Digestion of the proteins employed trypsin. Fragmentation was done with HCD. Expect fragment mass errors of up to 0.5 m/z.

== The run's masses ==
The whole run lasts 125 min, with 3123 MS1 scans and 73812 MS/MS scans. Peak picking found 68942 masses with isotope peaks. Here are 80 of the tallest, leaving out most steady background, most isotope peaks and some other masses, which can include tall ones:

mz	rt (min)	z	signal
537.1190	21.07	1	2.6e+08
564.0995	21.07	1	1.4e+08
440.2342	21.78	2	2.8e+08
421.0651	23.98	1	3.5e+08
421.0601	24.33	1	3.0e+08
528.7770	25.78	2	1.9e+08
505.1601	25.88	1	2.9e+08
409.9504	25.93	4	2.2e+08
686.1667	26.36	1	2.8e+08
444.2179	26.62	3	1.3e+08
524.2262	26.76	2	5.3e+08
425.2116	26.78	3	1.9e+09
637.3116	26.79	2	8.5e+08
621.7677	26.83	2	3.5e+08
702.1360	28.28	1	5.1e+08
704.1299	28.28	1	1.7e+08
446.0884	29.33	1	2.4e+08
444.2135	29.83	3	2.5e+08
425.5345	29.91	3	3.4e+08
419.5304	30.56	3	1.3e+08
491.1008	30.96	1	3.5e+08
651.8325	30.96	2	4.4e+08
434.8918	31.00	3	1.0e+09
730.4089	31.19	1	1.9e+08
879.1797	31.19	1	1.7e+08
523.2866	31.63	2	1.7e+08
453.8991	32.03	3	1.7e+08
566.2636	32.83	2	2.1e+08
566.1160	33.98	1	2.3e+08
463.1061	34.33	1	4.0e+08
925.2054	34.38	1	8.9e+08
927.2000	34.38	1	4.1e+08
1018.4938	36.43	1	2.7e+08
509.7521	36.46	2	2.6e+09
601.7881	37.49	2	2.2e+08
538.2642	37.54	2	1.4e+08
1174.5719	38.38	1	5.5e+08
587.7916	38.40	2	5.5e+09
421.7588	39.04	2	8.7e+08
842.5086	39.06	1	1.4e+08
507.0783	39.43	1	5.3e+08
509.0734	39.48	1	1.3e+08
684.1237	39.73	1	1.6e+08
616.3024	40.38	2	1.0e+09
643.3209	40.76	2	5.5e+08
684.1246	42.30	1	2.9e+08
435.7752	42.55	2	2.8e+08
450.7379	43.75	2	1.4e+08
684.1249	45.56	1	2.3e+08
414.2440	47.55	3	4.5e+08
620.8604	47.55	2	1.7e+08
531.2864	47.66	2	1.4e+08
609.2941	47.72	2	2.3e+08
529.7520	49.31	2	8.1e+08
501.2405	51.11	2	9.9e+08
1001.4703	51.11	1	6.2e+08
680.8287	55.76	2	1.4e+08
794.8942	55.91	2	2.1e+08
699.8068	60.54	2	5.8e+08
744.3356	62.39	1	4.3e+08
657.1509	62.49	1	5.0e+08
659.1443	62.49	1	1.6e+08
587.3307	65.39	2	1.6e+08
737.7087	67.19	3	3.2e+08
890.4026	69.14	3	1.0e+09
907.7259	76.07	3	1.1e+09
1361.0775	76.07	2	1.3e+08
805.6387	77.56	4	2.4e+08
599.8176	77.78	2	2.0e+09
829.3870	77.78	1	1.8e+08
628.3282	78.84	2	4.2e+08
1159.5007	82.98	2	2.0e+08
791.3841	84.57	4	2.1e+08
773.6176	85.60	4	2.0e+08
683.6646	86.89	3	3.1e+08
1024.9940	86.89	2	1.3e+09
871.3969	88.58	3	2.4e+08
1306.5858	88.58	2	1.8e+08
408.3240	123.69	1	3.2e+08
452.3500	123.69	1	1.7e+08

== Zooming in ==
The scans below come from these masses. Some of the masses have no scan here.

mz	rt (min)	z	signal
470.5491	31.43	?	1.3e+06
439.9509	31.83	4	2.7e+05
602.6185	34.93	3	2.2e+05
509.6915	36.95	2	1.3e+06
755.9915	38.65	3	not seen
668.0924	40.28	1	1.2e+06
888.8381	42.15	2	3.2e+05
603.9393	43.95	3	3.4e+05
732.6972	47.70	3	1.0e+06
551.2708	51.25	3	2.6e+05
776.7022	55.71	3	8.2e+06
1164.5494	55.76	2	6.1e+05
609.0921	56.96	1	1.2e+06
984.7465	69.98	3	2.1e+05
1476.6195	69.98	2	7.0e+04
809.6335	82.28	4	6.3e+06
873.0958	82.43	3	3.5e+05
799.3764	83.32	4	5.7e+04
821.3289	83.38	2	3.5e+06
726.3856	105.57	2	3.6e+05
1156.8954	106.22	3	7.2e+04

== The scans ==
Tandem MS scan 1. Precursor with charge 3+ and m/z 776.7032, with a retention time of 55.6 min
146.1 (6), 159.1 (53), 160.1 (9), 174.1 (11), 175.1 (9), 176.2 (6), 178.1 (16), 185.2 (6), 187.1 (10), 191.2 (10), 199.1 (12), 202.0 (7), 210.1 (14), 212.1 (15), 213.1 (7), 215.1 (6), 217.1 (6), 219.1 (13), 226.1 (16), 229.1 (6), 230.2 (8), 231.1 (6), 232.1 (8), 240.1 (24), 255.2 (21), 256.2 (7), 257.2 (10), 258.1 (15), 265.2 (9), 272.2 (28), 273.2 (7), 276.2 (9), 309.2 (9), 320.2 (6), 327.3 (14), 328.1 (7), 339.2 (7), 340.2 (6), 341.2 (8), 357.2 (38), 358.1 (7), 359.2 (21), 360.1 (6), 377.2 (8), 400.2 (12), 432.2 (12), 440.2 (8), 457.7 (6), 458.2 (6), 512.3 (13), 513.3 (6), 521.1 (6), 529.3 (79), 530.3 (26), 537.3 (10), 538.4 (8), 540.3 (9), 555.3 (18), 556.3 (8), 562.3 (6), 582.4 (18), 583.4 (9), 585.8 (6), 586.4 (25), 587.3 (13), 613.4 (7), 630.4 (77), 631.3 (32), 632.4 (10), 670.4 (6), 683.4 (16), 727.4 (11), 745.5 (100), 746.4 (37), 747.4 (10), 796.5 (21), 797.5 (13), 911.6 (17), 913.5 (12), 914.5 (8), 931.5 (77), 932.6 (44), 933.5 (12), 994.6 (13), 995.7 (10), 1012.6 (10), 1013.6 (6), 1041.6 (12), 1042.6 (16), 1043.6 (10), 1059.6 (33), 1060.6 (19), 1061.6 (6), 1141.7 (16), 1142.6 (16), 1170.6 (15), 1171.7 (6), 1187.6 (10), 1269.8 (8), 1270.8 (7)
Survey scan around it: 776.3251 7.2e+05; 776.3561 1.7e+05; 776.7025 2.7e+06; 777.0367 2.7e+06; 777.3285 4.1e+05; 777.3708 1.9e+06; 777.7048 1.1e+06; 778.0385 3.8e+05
Top hit: KLDPQTLDTEQQWDTPC[Carbamidomethyl]PR
Reliability: very high, 99%
Interpreted peaks: 745.5 is y6; 529.3 is y4; 630.4 is y5; 931.5 is y7; 159.1 is imm. W; 932.6 is y7+i; 357.2 is b3; 746.4 is y6+i; 1059.6 is y8; 631.3 is y5+i; 272.2 is y2; 530.3 is y4+i; 796.5 is b7; 255.2 is y2-NH3; 1060.6 is y8+i; 582.4 is b5; 911.6 is b8; 1141.7 is b10; 683.4 is b6; 1170.6 is y9-NH3; 994.6 is b9-H2O; 797.5 is b7+i; 512.3 is y4-NH3; 432.2 is y3; 727.4 is y6-H2O; 1012.6 is b9; 995.7 is b9-H2O+i; 1187.6 is y9; 265.2 is y4^2; 583.4 is b5+i; 1269.8 is b11; 339.2 is b3-H2O; 358.1 is b3+i; 613.4 is y5-NH3; 1270.8 is b11+i; 1013.6 is b9+i; 1171.7 is y9-NH3+i

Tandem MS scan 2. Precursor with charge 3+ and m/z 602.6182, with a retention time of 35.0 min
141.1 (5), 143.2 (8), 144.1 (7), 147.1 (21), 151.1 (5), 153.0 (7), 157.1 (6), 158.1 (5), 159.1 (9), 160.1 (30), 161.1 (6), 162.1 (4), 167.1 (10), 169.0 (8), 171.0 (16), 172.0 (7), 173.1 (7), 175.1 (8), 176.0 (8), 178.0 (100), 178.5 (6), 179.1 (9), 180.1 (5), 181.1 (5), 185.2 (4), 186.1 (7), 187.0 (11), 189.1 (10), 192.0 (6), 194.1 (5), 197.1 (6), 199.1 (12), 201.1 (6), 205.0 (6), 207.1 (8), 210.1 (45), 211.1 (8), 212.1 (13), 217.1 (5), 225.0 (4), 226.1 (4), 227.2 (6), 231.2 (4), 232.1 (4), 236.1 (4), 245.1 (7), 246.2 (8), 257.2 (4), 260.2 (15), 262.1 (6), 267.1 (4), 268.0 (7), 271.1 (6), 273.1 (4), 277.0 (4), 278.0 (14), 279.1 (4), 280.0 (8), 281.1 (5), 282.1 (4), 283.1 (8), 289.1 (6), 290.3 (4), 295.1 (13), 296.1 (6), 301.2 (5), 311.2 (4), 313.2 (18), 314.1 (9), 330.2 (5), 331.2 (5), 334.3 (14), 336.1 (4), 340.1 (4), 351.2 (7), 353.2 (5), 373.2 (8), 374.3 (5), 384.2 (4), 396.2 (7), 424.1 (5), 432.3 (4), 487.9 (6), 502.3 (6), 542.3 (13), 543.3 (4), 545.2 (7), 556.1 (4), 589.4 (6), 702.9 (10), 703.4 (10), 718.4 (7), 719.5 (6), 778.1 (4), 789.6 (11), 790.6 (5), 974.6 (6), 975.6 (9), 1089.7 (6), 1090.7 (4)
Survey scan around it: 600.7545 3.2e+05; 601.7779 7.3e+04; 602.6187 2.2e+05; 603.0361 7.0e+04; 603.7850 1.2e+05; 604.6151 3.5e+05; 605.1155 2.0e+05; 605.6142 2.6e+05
Top hit: ESNAGEEDGKAESEILK
Reliability: very high, 99%
Interpreted peaks: 147.1 is y1; 313.2 is b3-H2O; 260.2 is y2; 295.1 is y5^2 or b6^2; 199.1 is b2-H2O; 789.6 is y7; 702.9 is y13^2; 189.1 is a2; 373.2 is y3; 718.4 is y6; 1089.7 is y10; 502.3 is y4; 974.6 is y9; 589.4 is y5; 790.6 is y7+i; 217.1 is b2; 331.2 is b3; 1090.7 is y10+i

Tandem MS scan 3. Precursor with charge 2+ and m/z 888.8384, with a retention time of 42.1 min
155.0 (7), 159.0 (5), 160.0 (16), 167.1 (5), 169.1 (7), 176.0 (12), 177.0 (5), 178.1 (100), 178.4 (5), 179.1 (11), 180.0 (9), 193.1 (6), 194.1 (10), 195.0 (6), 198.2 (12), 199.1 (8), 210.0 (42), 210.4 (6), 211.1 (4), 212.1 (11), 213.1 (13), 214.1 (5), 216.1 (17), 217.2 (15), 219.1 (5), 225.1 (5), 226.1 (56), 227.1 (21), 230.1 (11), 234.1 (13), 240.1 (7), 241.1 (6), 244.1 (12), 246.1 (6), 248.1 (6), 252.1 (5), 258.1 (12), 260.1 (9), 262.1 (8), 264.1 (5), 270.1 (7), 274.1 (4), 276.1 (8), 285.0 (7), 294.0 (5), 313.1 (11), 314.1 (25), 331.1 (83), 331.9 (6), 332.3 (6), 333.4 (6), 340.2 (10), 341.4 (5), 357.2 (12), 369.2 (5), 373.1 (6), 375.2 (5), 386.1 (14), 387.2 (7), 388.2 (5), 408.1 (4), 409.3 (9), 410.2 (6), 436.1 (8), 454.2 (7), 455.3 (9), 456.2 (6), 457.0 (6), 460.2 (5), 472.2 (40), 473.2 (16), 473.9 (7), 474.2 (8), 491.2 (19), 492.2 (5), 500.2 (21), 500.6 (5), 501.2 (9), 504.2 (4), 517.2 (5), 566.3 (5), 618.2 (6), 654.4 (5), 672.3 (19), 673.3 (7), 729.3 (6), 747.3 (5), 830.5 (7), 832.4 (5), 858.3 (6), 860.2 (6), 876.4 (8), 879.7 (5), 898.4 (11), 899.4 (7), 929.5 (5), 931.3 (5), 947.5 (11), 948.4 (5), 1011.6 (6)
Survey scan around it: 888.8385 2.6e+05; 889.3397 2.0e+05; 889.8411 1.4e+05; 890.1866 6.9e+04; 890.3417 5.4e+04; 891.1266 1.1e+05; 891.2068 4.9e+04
Top hit: DC[Carbamidomethyl]PDGSDEAPEIC[Carbamidomethyl]PQS
Reliability: very high, 99%
Interpreted peaks: 331.1 is y3; 314.1 is y3-NH3; 491.2 is y4; 216.1 is y2-H2O; 234.1 is y2; 258.1 is b2-H2O; 313.1 is y3-H2O; 947.5 is b9; 276.1 is b2; 876.4 is b8; 830.5 is y7; 248.1 is a2; 373.1 is b3; 729.3 is b7-H2O; 858.3 is b8-H2O; 517.2 is a5; 948.4 is b9+i; 492.2 is y4+i; 747.3 is b7; 460.2 is a4

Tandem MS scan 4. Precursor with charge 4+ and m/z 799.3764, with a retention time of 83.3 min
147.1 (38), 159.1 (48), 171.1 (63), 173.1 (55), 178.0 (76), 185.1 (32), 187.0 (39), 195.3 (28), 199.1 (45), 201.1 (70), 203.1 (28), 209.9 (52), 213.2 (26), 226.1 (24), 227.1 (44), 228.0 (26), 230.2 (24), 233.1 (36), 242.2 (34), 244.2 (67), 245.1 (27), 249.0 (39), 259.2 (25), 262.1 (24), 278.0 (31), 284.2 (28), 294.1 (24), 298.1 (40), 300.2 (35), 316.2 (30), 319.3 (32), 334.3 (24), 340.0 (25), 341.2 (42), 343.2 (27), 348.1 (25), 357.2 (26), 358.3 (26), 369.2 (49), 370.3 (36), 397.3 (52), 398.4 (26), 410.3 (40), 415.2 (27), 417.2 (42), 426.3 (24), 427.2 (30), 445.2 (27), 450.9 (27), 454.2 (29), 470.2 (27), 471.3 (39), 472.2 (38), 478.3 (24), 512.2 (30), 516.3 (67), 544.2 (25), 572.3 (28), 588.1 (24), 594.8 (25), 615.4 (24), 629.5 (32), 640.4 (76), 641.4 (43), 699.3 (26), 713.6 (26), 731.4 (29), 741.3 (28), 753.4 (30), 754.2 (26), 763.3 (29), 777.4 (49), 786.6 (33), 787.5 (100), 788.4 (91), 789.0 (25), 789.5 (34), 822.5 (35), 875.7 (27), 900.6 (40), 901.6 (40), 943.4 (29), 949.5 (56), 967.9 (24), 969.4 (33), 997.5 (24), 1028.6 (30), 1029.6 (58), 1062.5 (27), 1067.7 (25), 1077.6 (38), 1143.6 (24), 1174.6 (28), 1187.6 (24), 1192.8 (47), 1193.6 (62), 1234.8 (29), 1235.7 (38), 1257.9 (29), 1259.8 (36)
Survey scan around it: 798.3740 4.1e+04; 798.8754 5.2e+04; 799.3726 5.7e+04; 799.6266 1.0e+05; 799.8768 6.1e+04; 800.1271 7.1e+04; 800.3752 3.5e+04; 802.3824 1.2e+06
Top hit: KDPEGLFLQDNIVAEFSVDENGHM[Oxidation]CATAK
Reliability: high, 95%
Interpreted peaks: 787.5 is b7; 640.4 is b6 or y6; 244.2 is b2; 171.1 is b3^2; 777.4 is y7; 341.2 is b3; 900.6 is b8; 147.1 is y1; 1077.6 is y10; 969.4 is y18^2; 629.5 is b11^2; 319.3 is y3; 1028.6 is b9; 763.3 is y14^2; 572.3 is b10^2; 470.2 is b4; 450.9 is b8^2; 226.1 is b2-H2O; 1143.6 is b10

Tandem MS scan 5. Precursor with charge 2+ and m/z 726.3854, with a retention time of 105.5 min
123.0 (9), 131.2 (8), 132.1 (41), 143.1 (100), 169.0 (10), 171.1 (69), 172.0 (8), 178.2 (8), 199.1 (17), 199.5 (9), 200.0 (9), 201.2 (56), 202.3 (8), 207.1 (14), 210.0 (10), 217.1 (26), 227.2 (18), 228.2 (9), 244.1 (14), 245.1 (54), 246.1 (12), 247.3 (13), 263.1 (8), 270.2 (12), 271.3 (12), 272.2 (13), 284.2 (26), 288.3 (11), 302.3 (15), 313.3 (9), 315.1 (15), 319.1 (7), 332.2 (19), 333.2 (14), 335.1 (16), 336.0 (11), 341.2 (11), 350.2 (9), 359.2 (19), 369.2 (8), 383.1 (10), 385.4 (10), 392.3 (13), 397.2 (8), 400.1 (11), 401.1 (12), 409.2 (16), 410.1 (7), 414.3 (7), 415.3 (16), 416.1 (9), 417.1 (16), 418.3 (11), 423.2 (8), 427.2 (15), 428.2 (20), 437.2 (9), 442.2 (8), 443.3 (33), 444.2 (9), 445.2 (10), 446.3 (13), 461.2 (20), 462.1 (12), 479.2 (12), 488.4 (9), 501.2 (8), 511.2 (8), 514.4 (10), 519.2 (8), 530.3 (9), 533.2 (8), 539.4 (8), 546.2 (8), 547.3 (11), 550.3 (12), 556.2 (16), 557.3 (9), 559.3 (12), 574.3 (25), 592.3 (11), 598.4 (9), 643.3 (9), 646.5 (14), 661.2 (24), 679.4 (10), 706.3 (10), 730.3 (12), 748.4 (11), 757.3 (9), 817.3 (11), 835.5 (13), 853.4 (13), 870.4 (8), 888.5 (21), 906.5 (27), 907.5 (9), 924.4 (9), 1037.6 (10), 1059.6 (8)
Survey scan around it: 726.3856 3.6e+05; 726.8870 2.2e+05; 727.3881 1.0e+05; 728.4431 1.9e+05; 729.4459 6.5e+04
Top hit: EDFSLSSSALIGLL
Reliability: very high, 99%
Interpreted peaks: 245.1 is y2 or b2; 132.1 is y1; 906.5 is b9-H2O; 284.2 is y3-H2O; 217.1 is a2; 574.3 is b5-H2O; 661.2 is b6-H2O; 461.2 is b4-H2O; 227.2 is b2-H2O or y2-H2O; 415.3 is y4; 302.3 is y3; 853.4 is b8; 392.3 is b3; 479.2 is b4; 592.3 is b5; 748.4 is b7-H2O; 679.4 is b6; 924.4 is b9; 907.5 is b9-H2O+i; 397.2 is y4-H2O

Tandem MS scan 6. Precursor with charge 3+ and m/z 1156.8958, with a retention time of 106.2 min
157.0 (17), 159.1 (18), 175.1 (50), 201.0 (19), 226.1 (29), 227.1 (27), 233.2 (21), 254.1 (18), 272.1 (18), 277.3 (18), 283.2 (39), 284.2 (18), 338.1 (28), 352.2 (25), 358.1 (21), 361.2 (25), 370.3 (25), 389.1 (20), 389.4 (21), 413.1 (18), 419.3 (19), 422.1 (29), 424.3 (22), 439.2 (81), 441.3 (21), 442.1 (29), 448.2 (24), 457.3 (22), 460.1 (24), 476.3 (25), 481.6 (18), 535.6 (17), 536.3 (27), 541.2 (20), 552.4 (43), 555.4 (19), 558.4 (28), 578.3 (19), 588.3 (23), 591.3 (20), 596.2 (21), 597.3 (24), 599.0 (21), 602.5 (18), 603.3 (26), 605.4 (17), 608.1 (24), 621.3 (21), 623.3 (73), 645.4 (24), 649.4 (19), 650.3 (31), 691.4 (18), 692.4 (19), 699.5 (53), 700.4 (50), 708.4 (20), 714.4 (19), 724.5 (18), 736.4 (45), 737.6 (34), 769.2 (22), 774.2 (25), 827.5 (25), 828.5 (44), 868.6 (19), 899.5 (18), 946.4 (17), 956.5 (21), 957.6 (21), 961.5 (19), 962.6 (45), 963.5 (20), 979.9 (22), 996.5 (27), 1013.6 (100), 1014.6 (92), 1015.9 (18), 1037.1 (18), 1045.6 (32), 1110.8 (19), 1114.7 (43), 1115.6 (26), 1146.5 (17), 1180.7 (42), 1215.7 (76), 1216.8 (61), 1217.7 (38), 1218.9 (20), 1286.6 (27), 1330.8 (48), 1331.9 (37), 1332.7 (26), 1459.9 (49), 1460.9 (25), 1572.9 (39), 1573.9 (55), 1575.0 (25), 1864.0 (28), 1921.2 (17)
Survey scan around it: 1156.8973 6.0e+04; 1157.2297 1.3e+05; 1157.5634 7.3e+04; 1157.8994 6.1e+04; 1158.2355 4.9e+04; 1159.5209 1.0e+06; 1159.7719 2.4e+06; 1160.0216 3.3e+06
Top hit: SPGAYFLPEFALSPQGSFLEDTTGEQFLTYR
Reliability: very high, 99%
Interpreted peaks: 1013.6 is y8; 439.2 is y3; 1215.7 is y10; 623.3 is b6; 1216.8 is y10+i; 699.5 is y5; 175.1 is y1; 1330.8 is y11; 962.6 is b9; 736.4 is b7; 1114.7 is y9; 552.4 is y4; 1180.7 is b11 or y21^2; 1572.9 is y13; 1331.9 is y11+i; 1864.0 is y16; 338.1 is y2; 1115.6 is y9+i; 827.5 is y6; 476.3 is b5; 956.5 is y7; 963.5 is b9+i; 605.4 is b6-H2O

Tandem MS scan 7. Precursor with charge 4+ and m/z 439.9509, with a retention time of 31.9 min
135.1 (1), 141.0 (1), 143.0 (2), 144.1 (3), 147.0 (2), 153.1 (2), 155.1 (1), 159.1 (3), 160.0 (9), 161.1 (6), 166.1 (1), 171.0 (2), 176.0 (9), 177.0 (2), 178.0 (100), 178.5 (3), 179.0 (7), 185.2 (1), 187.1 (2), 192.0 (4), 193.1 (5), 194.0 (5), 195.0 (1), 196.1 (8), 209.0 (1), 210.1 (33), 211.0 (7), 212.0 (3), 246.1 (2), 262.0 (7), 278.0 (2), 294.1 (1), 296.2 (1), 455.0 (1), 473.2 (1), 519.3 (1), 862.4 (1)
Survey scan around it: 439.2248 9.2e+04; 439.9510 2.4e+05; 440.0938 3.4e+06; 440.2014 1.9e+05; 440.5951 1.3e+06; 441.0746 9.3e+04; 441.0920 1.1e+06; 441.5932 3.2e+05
Top hit: no reliable match

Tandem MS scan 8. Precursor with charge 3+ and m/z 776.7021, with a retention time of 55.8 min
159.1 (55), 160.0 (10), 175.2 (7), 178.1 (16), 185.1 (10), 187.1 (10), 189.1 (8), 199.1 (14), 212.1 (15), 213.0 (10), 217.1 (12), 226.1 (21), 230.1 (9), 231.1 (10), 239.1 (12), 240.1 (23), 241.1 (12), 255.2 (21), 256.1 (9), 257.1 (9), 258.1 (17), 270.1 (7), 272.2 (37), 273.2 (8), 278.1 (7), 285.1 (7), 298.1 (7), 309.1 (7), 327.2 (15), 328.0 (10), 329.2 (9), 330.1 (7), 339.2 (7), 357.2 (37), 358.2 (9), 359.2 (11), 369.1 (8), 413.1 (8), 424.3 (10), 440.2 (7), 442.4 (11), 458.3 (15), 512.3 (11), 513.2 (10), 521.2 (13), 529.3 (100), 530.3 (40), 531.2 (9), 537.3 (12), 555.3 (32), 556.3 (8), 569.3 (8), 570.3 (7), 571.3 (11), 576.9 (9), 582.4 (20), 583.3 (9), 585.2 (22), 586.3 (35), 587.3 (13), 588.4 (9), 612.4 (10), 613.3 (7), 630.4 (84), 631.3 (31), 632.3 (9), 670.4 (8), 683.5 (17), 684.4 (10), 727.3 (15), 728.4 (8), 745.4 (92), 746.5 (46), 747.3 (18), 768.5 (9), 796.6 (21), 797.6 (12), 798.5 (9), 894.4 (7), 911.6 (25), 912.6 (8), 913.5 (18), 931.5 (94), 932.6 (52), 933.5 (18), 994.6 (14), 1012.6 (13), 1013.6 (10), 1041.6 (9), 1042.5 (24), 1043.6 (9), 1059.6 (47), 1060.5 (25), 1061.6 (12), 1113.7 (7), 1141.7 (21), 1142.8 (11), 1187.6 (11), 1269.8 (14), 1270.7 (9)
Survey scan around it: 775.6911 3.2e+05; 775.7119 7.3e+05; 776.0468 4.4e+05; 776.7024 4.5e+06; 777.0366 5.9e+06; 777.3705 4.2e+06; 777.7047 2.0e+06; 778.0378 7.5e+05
Same precursor as scan 1 and at about the same time. The peaks in common include scan 1's b11, y2, y4, y5, y6, y7, y8 and y9.
Top hit: KLDPQTLDTEQQWDTPC[Carbamidomethyl]PR
Reliability: very high, 99%
Interpreted peaks: 529.3 is y4; 931.5 is y7; 745.4 is y6; 630.4 is y5; 159.1 is imm. W; 932.6 is y7+i; 1059.6 is y8; 746.5 is y6+i; 530.3 is y4+i; 357.2 is b3; 272.2 is y2; 631.3 is y5+i; 1060.5 is y8+i; 911.6 is b8; 1042.5 is y8-NH3; 1141.7 is b10; 796.6 is b7; 582.4 is b5; 913.5 is y7-H2O; 683.5 is b6; 1269.8 is b11; 994.6 is b9-H2O; 1012.6 is b9; 797.6 is b7+i; 512.3 is y4-NH3; 1187.6 is y9; 1142.8 is b10+i; 571.3 is b10^2; 1013.6 is b9+i; 612.4 is y5-H2O; 1041.6 is y8-H2O; 358.2 is b3+i; 583.3 is b5+i; 1270.7 is b11+i; 1043.6 is y8-NH3+i; 912.6 is b8+i; 175.2 is y1

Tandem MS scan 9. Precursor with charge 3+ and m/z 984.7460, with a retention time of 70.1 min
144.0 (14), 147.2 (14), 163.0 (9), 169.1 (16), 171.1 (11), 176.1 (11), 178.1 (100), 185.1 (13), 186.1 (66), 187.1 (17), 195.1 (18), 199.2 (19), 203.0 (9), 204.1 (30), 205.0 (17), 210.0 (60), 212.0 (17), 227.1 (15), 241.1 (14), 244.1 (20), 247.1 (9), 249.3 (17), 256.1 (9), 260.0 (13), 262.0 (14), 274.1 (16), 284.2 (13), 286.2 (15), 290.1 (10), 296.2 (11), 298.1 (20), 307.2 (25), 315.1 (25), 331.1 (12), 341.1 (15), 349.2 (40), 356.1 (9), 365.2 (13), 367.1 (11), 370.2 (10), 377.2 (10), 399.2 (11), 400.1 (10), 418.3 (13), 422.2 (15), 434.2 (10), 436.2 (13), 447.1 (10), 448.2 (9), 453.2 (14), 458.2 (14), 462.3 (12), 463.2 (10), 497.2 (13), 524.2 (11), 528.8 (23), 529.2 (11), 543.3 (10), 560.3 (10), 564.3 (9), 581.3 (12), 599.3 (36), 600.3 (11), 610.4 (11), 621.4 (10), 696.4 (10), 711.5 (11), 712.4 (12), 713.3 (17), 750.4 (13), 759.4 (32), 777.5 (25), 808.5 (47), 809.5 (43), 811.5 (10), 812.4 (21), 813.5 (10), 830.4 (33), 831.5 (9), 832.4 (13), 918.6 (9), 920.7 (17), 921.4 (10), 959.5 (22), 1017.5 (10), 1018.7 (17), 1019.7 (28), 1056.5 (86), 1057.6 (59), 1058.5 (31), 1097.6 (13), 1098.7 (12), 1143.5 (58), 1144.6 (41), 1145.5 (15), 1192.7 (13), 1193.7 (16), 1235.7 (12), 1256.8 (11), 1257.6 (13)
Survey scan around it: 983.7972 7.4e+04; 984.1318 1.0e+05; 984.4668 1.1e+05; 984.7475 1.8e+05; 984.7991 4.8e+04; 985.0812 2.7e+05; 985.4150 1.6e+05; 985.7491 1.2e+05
Top hit: GQYLSMDTEVEEENALSPEAC[Carbamidomethyl]YEC[Carbamidomethyl]K
Reliability: very high, 99%
Interpreted peaks: 1056.5 is y8; 186.1 is b2; 1057.6 is y8+i; 1143.5 is y9; 1144.6 is y9+i; 349.2 is b3; 599.3 is y4; 830.4 is y6; 759.4 is y5; 307.2 is y2; 959.5 is y7; 812.4 is y6-H2O; 169.1 is b2-NH3; 147.2 is y1; 1097.6 is b20^2; 418.3 is y3-H2O; 436.2 is y3; 462.3 is b4; 581.3 is y4-H2O; 600.3 is y4+i; 831.5 is y6+i

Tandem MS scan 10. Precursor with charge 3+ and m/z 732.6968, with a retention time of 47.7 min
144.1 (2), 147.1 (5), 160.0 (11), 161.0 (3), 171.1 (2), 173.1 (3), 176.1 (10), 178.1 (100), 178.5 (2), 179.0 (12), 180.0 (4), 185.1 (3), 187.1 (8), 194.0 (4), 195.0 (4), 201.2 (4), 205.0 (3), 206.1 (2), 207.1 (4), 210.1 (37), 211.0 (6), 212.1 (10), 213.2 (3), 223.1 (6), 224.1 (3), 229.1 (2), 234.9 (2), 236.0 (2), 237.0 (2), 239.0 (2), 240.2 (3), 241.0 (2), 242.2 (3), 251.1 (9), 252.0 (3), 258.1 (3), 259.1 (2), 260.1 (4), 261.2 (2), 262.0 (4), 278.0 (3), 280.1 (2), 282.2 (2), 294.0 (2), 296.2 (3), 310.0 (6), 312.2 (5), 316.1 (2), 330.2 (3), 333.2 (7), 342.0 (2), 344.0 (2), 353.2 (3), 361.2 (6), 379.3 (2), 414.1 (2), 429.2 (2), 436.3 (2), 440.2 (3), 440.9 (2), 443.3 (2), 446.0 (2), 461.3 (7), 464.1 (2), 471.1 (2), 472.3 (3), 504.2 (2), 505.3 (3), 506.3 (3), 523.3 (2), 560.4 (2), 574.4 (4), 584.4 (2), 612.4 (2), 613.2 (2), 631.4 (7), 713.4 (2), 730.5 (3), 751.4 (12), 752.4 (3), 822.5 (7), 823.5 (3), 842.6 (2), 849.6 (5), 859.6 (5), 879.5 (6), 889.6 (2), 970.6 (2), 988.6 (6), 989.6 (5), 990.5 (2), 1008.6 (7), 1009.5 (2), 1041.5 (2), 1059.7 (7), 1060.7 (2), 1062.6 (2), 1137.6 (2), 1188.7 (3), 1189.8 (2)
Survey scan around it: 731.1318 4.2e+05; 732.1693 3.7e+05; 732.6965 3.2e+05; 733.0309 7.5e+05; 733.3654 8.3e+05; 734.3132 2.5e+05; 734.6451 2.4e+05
Top hit: HLQGSLDAGEEAEEVGLKGEK
Reliability: very high, 99%
Interpreted peaks: 751.4 is b7; 251.1 is b2; 1008.6 is b10; 631.4 is y6; 333.2 is y3; 461.3 is y4; 1059.7 is y10; 822.5 is b8; 879.5 is b9; 988.6 is y9; 361.2 is b3-H2O; 989.6 is y9+i; 147.1 is y1; 574.4 is y5; 823.5 is b8+i; 752.4 is b7+i; 730.5 is y7; 506.3 is b5-NH3; 1188.7 is y11; 1009.5 is b10+i; 1060.7 is y10+i; 379.3 is b3; 970.6 is y9-H2O; 436.3 is b4; 1137.6 is b11; 1189.8 is y11+i; 523.3 is b5

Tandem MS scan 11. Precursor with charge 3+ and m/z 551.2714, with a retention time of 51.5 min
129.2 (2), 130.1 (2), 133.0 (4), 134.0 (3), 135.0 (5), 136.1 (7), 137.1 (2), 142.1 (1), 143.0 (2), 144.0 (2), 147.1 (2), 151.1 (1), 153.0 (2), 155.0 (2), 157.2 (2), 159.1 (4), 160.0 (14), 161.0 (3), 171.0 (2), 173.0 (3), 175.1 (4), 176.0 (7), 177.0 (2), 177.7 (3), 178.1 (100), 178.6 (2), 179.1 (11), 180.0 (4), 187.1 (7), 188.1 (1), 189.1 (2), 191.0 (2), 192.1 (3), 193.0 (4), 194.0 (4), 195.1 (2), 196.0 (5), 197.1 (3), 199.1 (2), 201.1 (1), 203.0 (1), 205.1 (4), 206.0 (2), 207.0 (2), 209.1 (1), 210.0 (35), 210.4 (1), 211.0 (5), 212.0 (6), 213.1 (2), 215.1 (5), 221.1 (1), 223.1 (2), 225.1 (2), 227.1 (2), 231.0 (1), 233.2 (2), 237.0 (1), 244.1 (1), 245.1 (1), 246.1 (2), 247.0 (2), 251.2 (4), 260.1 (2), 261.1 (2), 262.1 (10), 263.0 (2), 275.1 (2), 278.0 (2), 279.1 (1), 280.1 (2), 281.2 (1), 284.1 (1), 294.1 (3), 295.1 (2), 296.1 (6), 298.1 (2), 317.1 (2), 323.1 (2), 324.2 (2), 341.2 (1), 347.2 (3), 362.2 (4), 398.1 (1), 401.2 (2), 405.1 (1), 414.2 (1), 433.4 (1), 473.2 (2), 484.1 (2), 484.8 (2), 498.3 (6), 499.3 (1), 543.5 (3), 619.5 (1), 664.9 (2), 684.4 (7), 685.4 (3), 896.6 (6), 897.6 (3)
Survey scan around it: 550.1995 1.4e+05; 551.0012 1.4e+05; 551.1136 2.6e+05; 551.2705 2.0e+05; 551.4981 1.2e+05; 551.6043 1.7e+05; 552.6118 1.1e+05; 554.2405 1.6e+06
Top hit: [Gln->pyro-Glu]-QLVASHHPDWPPER
Reliability: high, 90%
Interpreted peaks: 684.4 is y5; 498.3 is y4; 896.6 is y7; 175.1 is y1; 159.1 is imm. W; 897.6 is y7+i; 685.4 is y5+i; 324.2 is b3; 484.8 is b9^2; 499.3 is y4+i

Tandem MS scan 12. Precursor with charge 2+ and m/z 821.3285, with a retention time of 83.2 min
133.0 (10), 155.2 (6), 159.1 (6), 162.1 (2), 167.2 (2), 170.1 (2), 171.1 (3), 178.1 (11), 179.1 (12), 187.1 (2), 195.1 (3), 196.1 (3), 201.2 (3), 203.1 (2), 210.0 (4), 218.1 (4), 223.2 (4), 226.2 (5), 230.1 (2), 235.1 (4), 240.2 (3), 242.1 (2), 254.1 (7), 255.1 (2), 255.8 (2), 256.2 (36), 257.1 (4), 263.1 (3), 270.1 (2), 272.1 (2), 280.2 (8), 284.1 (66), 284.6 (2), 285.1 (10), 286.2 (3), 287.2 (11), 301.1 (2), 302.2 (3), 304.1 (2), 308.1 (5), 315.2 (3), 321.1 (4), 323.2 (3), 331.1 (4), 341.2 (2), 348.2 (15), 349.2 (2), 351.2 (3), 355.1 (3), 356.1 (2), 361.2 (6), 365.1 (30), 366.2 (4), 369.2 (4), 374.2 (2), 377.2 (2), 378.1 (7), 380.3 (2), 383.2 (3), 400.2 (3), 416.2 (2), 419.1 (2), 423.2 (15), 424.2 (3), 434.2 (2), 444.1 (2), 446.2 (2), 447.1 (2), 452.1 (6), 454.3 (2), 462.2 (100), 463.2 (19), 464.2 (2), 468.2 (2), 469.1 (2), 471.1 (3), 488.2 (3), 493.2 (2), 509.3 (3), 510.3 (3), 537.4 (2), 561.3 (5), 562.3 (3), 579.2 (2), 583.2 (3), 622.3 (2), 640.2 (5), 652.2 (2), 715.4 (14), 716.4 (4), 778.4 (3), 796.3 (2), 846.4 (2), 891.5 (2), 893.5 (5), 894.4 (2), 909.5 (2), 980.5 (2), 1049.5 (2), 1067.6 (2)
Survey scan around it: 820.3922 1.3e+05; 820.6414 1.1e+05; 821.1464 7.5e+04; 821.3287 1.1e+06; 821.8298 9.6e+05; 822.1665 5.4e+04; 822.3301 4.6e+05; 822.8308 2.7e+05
Top hit: GC[Carbamidomethyl]C[Carbamidomethyl]FDSSIPGVPWC[Carbamidomethyl]
Reliability: very high, 99%
Interpreted peaks: 462.2 is y3; 365.1 is y2; 463.2 is y3+i; 348.2 is y2-NH3; 715.4 is y6; 179.1 is y1; 378.1 is b3; 159.1 is imm. W; 561.3 is y4; 640.2 is b5; 218.1 is b2; 366.2 is y2+i; 716.4 is y6+i

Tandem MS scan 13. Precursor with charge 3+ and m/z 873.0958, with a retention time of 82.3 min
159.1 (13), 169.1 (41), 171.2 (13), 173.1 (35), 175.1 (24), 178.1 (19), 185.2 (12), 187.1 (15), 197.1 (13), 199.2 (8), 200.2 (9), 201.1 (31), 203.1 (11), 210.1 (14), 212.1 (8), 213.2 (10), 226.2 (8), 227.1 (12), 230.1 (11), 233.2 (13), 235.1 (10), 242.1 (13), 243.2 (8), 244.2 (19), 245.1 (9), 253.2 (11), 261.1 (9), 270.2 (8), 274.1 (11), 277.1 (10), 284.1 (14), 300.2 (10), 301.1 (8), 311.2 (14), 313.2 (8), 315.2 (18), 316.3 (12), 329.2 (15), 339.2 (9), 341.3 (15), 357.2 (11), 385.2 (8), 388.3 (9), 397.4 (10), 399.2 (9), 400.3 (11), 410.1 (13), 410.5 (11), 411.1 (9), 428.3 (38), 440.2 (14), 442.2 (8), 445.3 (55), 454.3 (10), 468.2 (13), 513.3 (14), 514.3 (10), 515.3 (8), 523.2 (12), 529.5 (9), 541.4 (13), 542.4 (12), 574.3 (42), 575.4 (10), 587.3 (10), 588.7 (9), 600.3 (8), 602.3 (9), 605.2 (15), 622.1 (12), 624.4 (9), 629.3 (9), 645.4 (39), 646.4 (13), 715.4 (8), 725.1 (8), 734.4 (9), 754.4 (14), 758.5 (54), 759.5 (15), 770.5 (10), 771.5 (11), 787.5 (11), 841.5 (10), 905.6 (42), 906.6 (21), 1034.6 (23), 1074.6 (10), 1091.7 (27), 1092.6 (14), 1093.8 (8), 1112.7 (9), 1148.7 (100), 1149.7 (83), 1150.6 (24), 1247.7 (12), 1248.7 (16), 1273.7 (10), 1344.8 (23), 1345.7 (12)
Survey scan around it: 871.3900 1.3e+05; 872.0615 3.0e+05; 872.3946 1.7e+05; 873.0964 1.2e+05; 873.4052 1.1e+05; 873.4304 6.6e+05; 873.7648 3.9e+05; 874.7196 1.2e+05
Top hit: SLVGAIQTADDSDPVGGEFLAEGGGVR
Reliability: very high, 99%
Interpreted peaks: 1148.7 is y12; 1149.7 is y12+i; 445.3 is y5; 758.5 is y8; 574.3 is y6; 905.6 is y9; 645.4 is y7; 428.3 is b5; 173.1 is a2; 201.1 is b2; 1091.7 is y11; 175.1 is y1; 1034.6 is y10; 1344.8 is y14; 906.6 is y9+i; 759.5 is y8+i; 1092.6 is y11+i; 646.4 is y7+i; 541.4 is b6; 1345.7 is y14+i; 1247.7 is y13; 357.2 is b4; 400.3 is a5; 274.1 is y2; 575.4 is y6+i; 841.5 is b9; 300.2 is b3; 1273.7 is b13; 770.5 is b8; 1074.6 is y11-NH3; 339.2 is b4-H2O; 388.3 is y4; 624.4 is y13^2

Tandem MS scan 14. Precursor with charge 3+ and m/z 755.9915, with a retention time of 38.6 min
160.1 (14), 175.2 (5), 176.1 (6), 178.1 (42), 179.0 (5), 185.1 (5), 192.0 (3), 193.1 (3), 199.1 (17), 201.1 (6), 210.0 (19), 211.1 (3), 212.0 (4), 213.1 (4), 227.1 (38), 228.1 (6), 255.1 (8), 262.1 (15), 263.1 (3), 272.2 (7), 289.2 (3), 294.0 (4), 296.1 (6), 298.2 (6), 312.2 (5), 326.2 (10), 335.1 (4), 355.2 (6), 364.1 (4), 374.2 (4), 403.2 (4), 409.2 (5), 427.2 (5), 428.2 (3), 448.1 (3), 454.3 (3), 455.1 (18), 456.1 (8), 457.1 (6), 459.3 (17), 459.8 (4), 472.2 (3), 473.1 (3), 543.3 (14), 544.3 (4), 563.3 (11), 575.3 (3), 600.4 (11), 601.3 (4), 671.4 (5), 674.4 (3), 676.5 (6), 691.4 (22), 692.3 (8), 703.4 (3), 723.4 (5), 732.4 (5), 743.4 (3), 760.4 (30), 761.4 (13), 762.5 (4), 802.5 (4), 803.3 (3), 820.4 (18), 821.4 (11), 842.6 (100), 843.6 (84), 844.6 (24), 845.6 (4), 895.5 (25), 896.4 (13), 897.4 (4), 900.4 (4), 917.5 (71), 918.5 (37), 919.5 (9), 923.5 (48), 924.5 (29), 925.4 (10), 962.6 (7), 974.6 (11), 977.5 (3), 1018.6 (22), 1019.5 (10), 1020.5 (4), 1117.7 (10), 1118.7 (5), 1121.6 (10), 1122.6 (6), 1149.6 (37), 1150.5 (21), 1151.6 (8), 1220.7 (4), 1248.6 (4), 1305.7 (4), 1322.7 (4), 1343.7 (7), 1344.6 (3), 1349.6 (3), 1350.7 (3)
Top hit: [Carbamidomethyl]-DRVDC[Carbamidomethyl]GYPEVTPEQC[Carbamidomethyl]NNR
Reliability: low, 40%
Close rivals: D[Carbamidomethyl]RVDC[Carbamidomethyl]GYPEVTPEQC[Carbamidomethyl]NNR (very low, 15%); DRVD[Carbamidomethyl]C[Carbamidomethyl]GYPEVTPEQC[Carbamidomethyl]NNR (very low, 5%)
Positional isomers that this scan does not fully resolve.
Interpreted peaks, taking the likeliest candidate: 917.5 is y7; 923.5 is b7; 918.5 is y7+i; 1149.6 is b9; 760.4 is b6; 924.5 is b7+i; 895.5 is a7; 691.4 is y5; 1018.6 is y8; 1150.5 is b9+i; 820.4 is y6; 459.3 is y7^2; 543.3 is b4; 761.4 is b6+i; 821.4 is y6+i; 563.3 is y4; 1019.5 is y8+i; 1117.7 is y9; 692.3 is y5+i; 1343.7 is y11; 175.2 is y1; 1118.7 is y9+i; 312.2 is b2-NH3; 1248.6 is b10; 403.2 is y3; 802.5 is y6-H2O; 900.4 is y7-NH3; 544.3 is b4+i; 1344.6 is y11+i; 743.4 is b6-NH3; 289.2 is y2; 674.4 is y5-NH3; 575.3 is b9^2; 703.4 is b5; 1349.6 is b11; 1350.7 is b11+i

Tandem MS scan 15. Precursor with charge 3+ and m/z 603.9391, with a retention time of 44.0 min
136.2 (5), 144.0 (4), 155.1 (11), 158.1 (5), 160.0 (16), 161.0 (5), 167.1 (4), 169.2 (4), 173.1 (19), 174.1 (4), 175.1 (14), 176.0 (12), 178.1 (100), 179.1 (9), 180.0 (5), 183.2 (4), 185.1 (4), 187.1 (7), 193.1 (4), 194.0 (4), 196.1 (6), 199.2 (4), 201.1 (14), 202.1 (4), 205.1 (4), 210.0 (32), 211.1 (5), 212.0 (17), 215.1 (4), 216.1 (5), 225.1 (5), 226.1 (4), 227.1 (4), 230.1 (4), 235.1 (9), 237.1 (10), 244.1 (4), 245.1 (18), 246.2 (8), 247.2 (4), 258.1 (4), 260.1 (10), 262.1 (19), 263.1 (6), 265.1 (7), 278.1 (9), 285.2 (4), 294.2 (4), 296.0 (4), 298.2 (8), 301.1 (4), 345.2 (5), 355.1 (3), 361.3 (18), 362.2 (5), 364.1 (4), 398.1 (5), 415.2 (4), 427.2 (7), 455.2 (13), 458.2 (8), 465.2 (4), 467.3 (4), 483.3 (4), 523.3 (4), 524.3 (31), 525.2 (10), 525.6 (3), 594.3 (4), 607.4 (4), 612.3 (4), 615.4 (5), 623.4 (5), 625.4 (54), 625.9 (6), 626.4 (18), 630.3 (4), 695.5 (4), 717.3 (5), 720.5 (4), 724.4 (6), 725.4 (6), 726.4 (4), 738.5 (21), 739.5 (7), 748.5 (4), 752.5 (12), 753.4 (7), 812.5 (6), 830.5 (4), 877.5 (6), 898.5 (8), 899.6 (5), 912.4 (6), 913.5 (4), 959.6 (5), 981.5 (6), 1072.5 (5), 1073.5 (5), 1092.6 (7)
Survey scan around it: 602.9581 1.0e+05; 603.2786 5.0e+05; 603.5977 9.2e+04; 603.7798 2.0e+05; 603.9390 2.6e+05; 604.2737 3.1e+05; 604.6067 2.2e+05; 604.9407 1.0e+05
Top hit: GPYHPAEC[Carbamidomethyl]C[Carbamidomethyl]LTYVSR
Reliability: very high, 99%
Interpreted peaks: 625.4 is y5; 524.3 is y4; 738.5 is y6; 262.1 is y2; 361.3 is y3; 245.1 is y2-NH3; 175.1 is y1; 455.2 is b4; 752.5 is b7; 155.1 is b2; 525.2 is y4+i; 898.5 is y7; 739.5 is y6+i; 753.4 is b7+i; 912.4 is b8; 1072.5 is b9; 623.4 is b6; 136.2 is imm. Y; 362.2 is y3+i; 899.6 is y7+i; 594.3 is y9^2; 244.1 is y2-H2O; 720.5 is y6-H2O; 607.4 is y5-H2O; 913.5 is b8+i

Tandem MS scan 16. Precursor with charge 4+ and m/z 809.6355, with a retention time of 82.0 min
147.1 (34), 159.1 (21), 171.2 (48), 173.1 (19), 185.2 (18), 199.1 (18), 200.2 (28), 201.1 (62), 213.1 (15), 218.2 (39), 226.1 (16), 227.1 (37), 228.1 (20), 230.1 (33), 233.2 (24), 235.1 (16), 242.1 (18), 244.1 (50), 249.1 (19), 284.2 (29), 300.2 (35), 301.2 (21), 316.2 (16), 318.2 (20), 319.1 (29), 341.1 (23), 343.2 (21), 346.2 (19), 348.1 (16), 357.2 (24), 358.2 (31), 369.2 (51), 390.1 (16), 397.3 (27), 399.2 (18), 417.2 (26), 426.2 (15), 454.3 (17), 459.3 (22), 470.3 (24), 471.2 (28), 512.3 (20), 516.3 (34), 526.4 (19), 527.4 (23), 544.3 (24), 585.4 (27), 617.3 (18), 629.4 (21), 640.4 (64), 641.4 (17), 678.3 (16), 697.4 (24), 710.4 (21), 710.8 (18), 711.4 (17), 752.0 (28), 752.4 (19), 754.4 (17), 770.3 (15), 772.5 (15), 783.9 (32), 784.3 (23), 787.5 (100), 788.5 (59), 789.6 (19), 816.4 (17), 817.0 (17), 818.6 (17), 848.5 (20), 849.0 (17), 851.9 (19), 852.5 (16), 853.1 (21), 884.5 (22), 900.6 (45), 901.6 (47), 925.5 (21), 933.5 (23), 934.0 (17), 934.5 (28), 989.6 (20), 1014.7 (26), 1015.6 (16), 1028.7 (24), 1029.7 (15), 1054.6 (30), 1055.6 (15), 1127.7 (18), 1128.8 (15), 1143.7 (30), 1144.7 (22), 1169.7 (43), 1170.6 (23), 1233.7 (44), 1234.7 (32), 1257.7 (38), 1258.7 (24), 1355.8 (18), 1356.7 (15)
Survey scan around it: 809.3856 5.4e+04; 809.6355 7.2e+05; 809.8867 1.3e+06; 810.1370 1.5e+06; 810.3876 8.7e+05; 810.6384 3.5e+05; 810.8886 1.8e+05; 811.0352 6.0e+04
Against scan 4, the neutral mass is about 41.04 Da heavier. Recurring here: scan 4's b4, b7, b8, b9, b10, b11^2, y1 and y3. Moved by the same mass, divided by the ion's charge: that scan's y7 to 818.6, y14^2 to 783.9.
Top hit: KDPEGLFLQDNIVAEFSVDENGHMC[Carbamidomethyl]ATAK
Reliability: very high, 99%
Interpreted peaks: 787.5 is b7; 640.4 is b6; 788.5 is b7+i; 244.1 is b2; 171.2 is b3^2; 900.6 is b8; 1233.7 is y11; 218.2 is y2; 1257.7 is b11; 147.1 is y1; 783.9 is y14^2; 1234.7 is y11+i; 1143.7 is b10; 319.1 is y3; 200.2 is y2-H2O; 1258.7 is b11+i; 1028.7 is b9; 470.3 is b4; 527.4 is b5; 933.5 is y17^2; 1144.7 is b10+i; 629.4 is b11^2; 848.5 is y15^2; 989.6 is y9; 818.6 is y7; 641.4 is b6+i; 226.1 is b2-H2O; 390.1 is y4; 1029.7 is b9+i

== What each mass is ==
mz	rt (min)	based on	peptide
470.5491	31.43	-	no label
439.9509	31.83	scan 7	no label
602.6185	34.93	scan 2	ESNAGEEDGKAESEILK
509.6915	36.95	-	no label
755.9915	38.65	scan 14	[Carbamidomethyl]-DRVDC[Carbamidomethyl]GYPEVTPEQC[Carbamidomethyl]NNR (only a guess)
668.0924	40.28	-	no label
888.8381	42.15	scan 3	DC[Carbamidomethyl]PDGSDEAPEIC[Carbamidomethyl]PQS
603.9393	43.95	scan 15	GPYHPAEC[Carbamidomethyl]C[Carbamidomethyl]LTYVSR
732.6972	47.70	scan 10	HLQGSLDAGEEAEEVGLKGEK
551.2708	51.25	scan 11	[Gln->pyro-Glu]-QLVASHHPDWPPER
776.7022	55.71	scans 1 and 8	KLDPQTLDTEQQWDTPC[Carbamidomethyl]PR
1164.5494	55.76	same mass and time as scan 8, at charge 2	KLDPQTLDTEQQWDTPC[Carbamidomethyl]PR
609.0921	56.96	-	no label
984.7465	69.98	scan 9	GQYLSMDTEVEEENALSPEAC[Carbamidomethyl]YEC[Carbamidomethyl]K
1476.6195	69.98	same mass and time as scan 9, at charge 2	GQYLSMDTEVEEENALSPEAC[Carbamidomethyl]YEC[Carbamidomethyl]K
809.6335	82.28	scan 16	KDPEGLFLQDNIVAEFSVDENGHMC[Carbamidomethyl]ATAK
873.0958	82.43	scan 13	SLVGAIQTADDSDPVGGEFLAEGGGVR
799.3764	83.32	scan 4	KDPEGLFLQDNIVAEFSVDENGHM[Oxidation]CATAK
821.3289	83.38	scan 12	GC[Carbamidomethyl]C[Carbamidomethyl]FDSSIPGVPWC[Carbamidomethyl]
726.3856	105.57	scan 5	EDFSLSSSALIGLL
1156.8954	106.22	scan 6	SPGAYFLPEFALSPQGSFLEDTTGEQFLTYR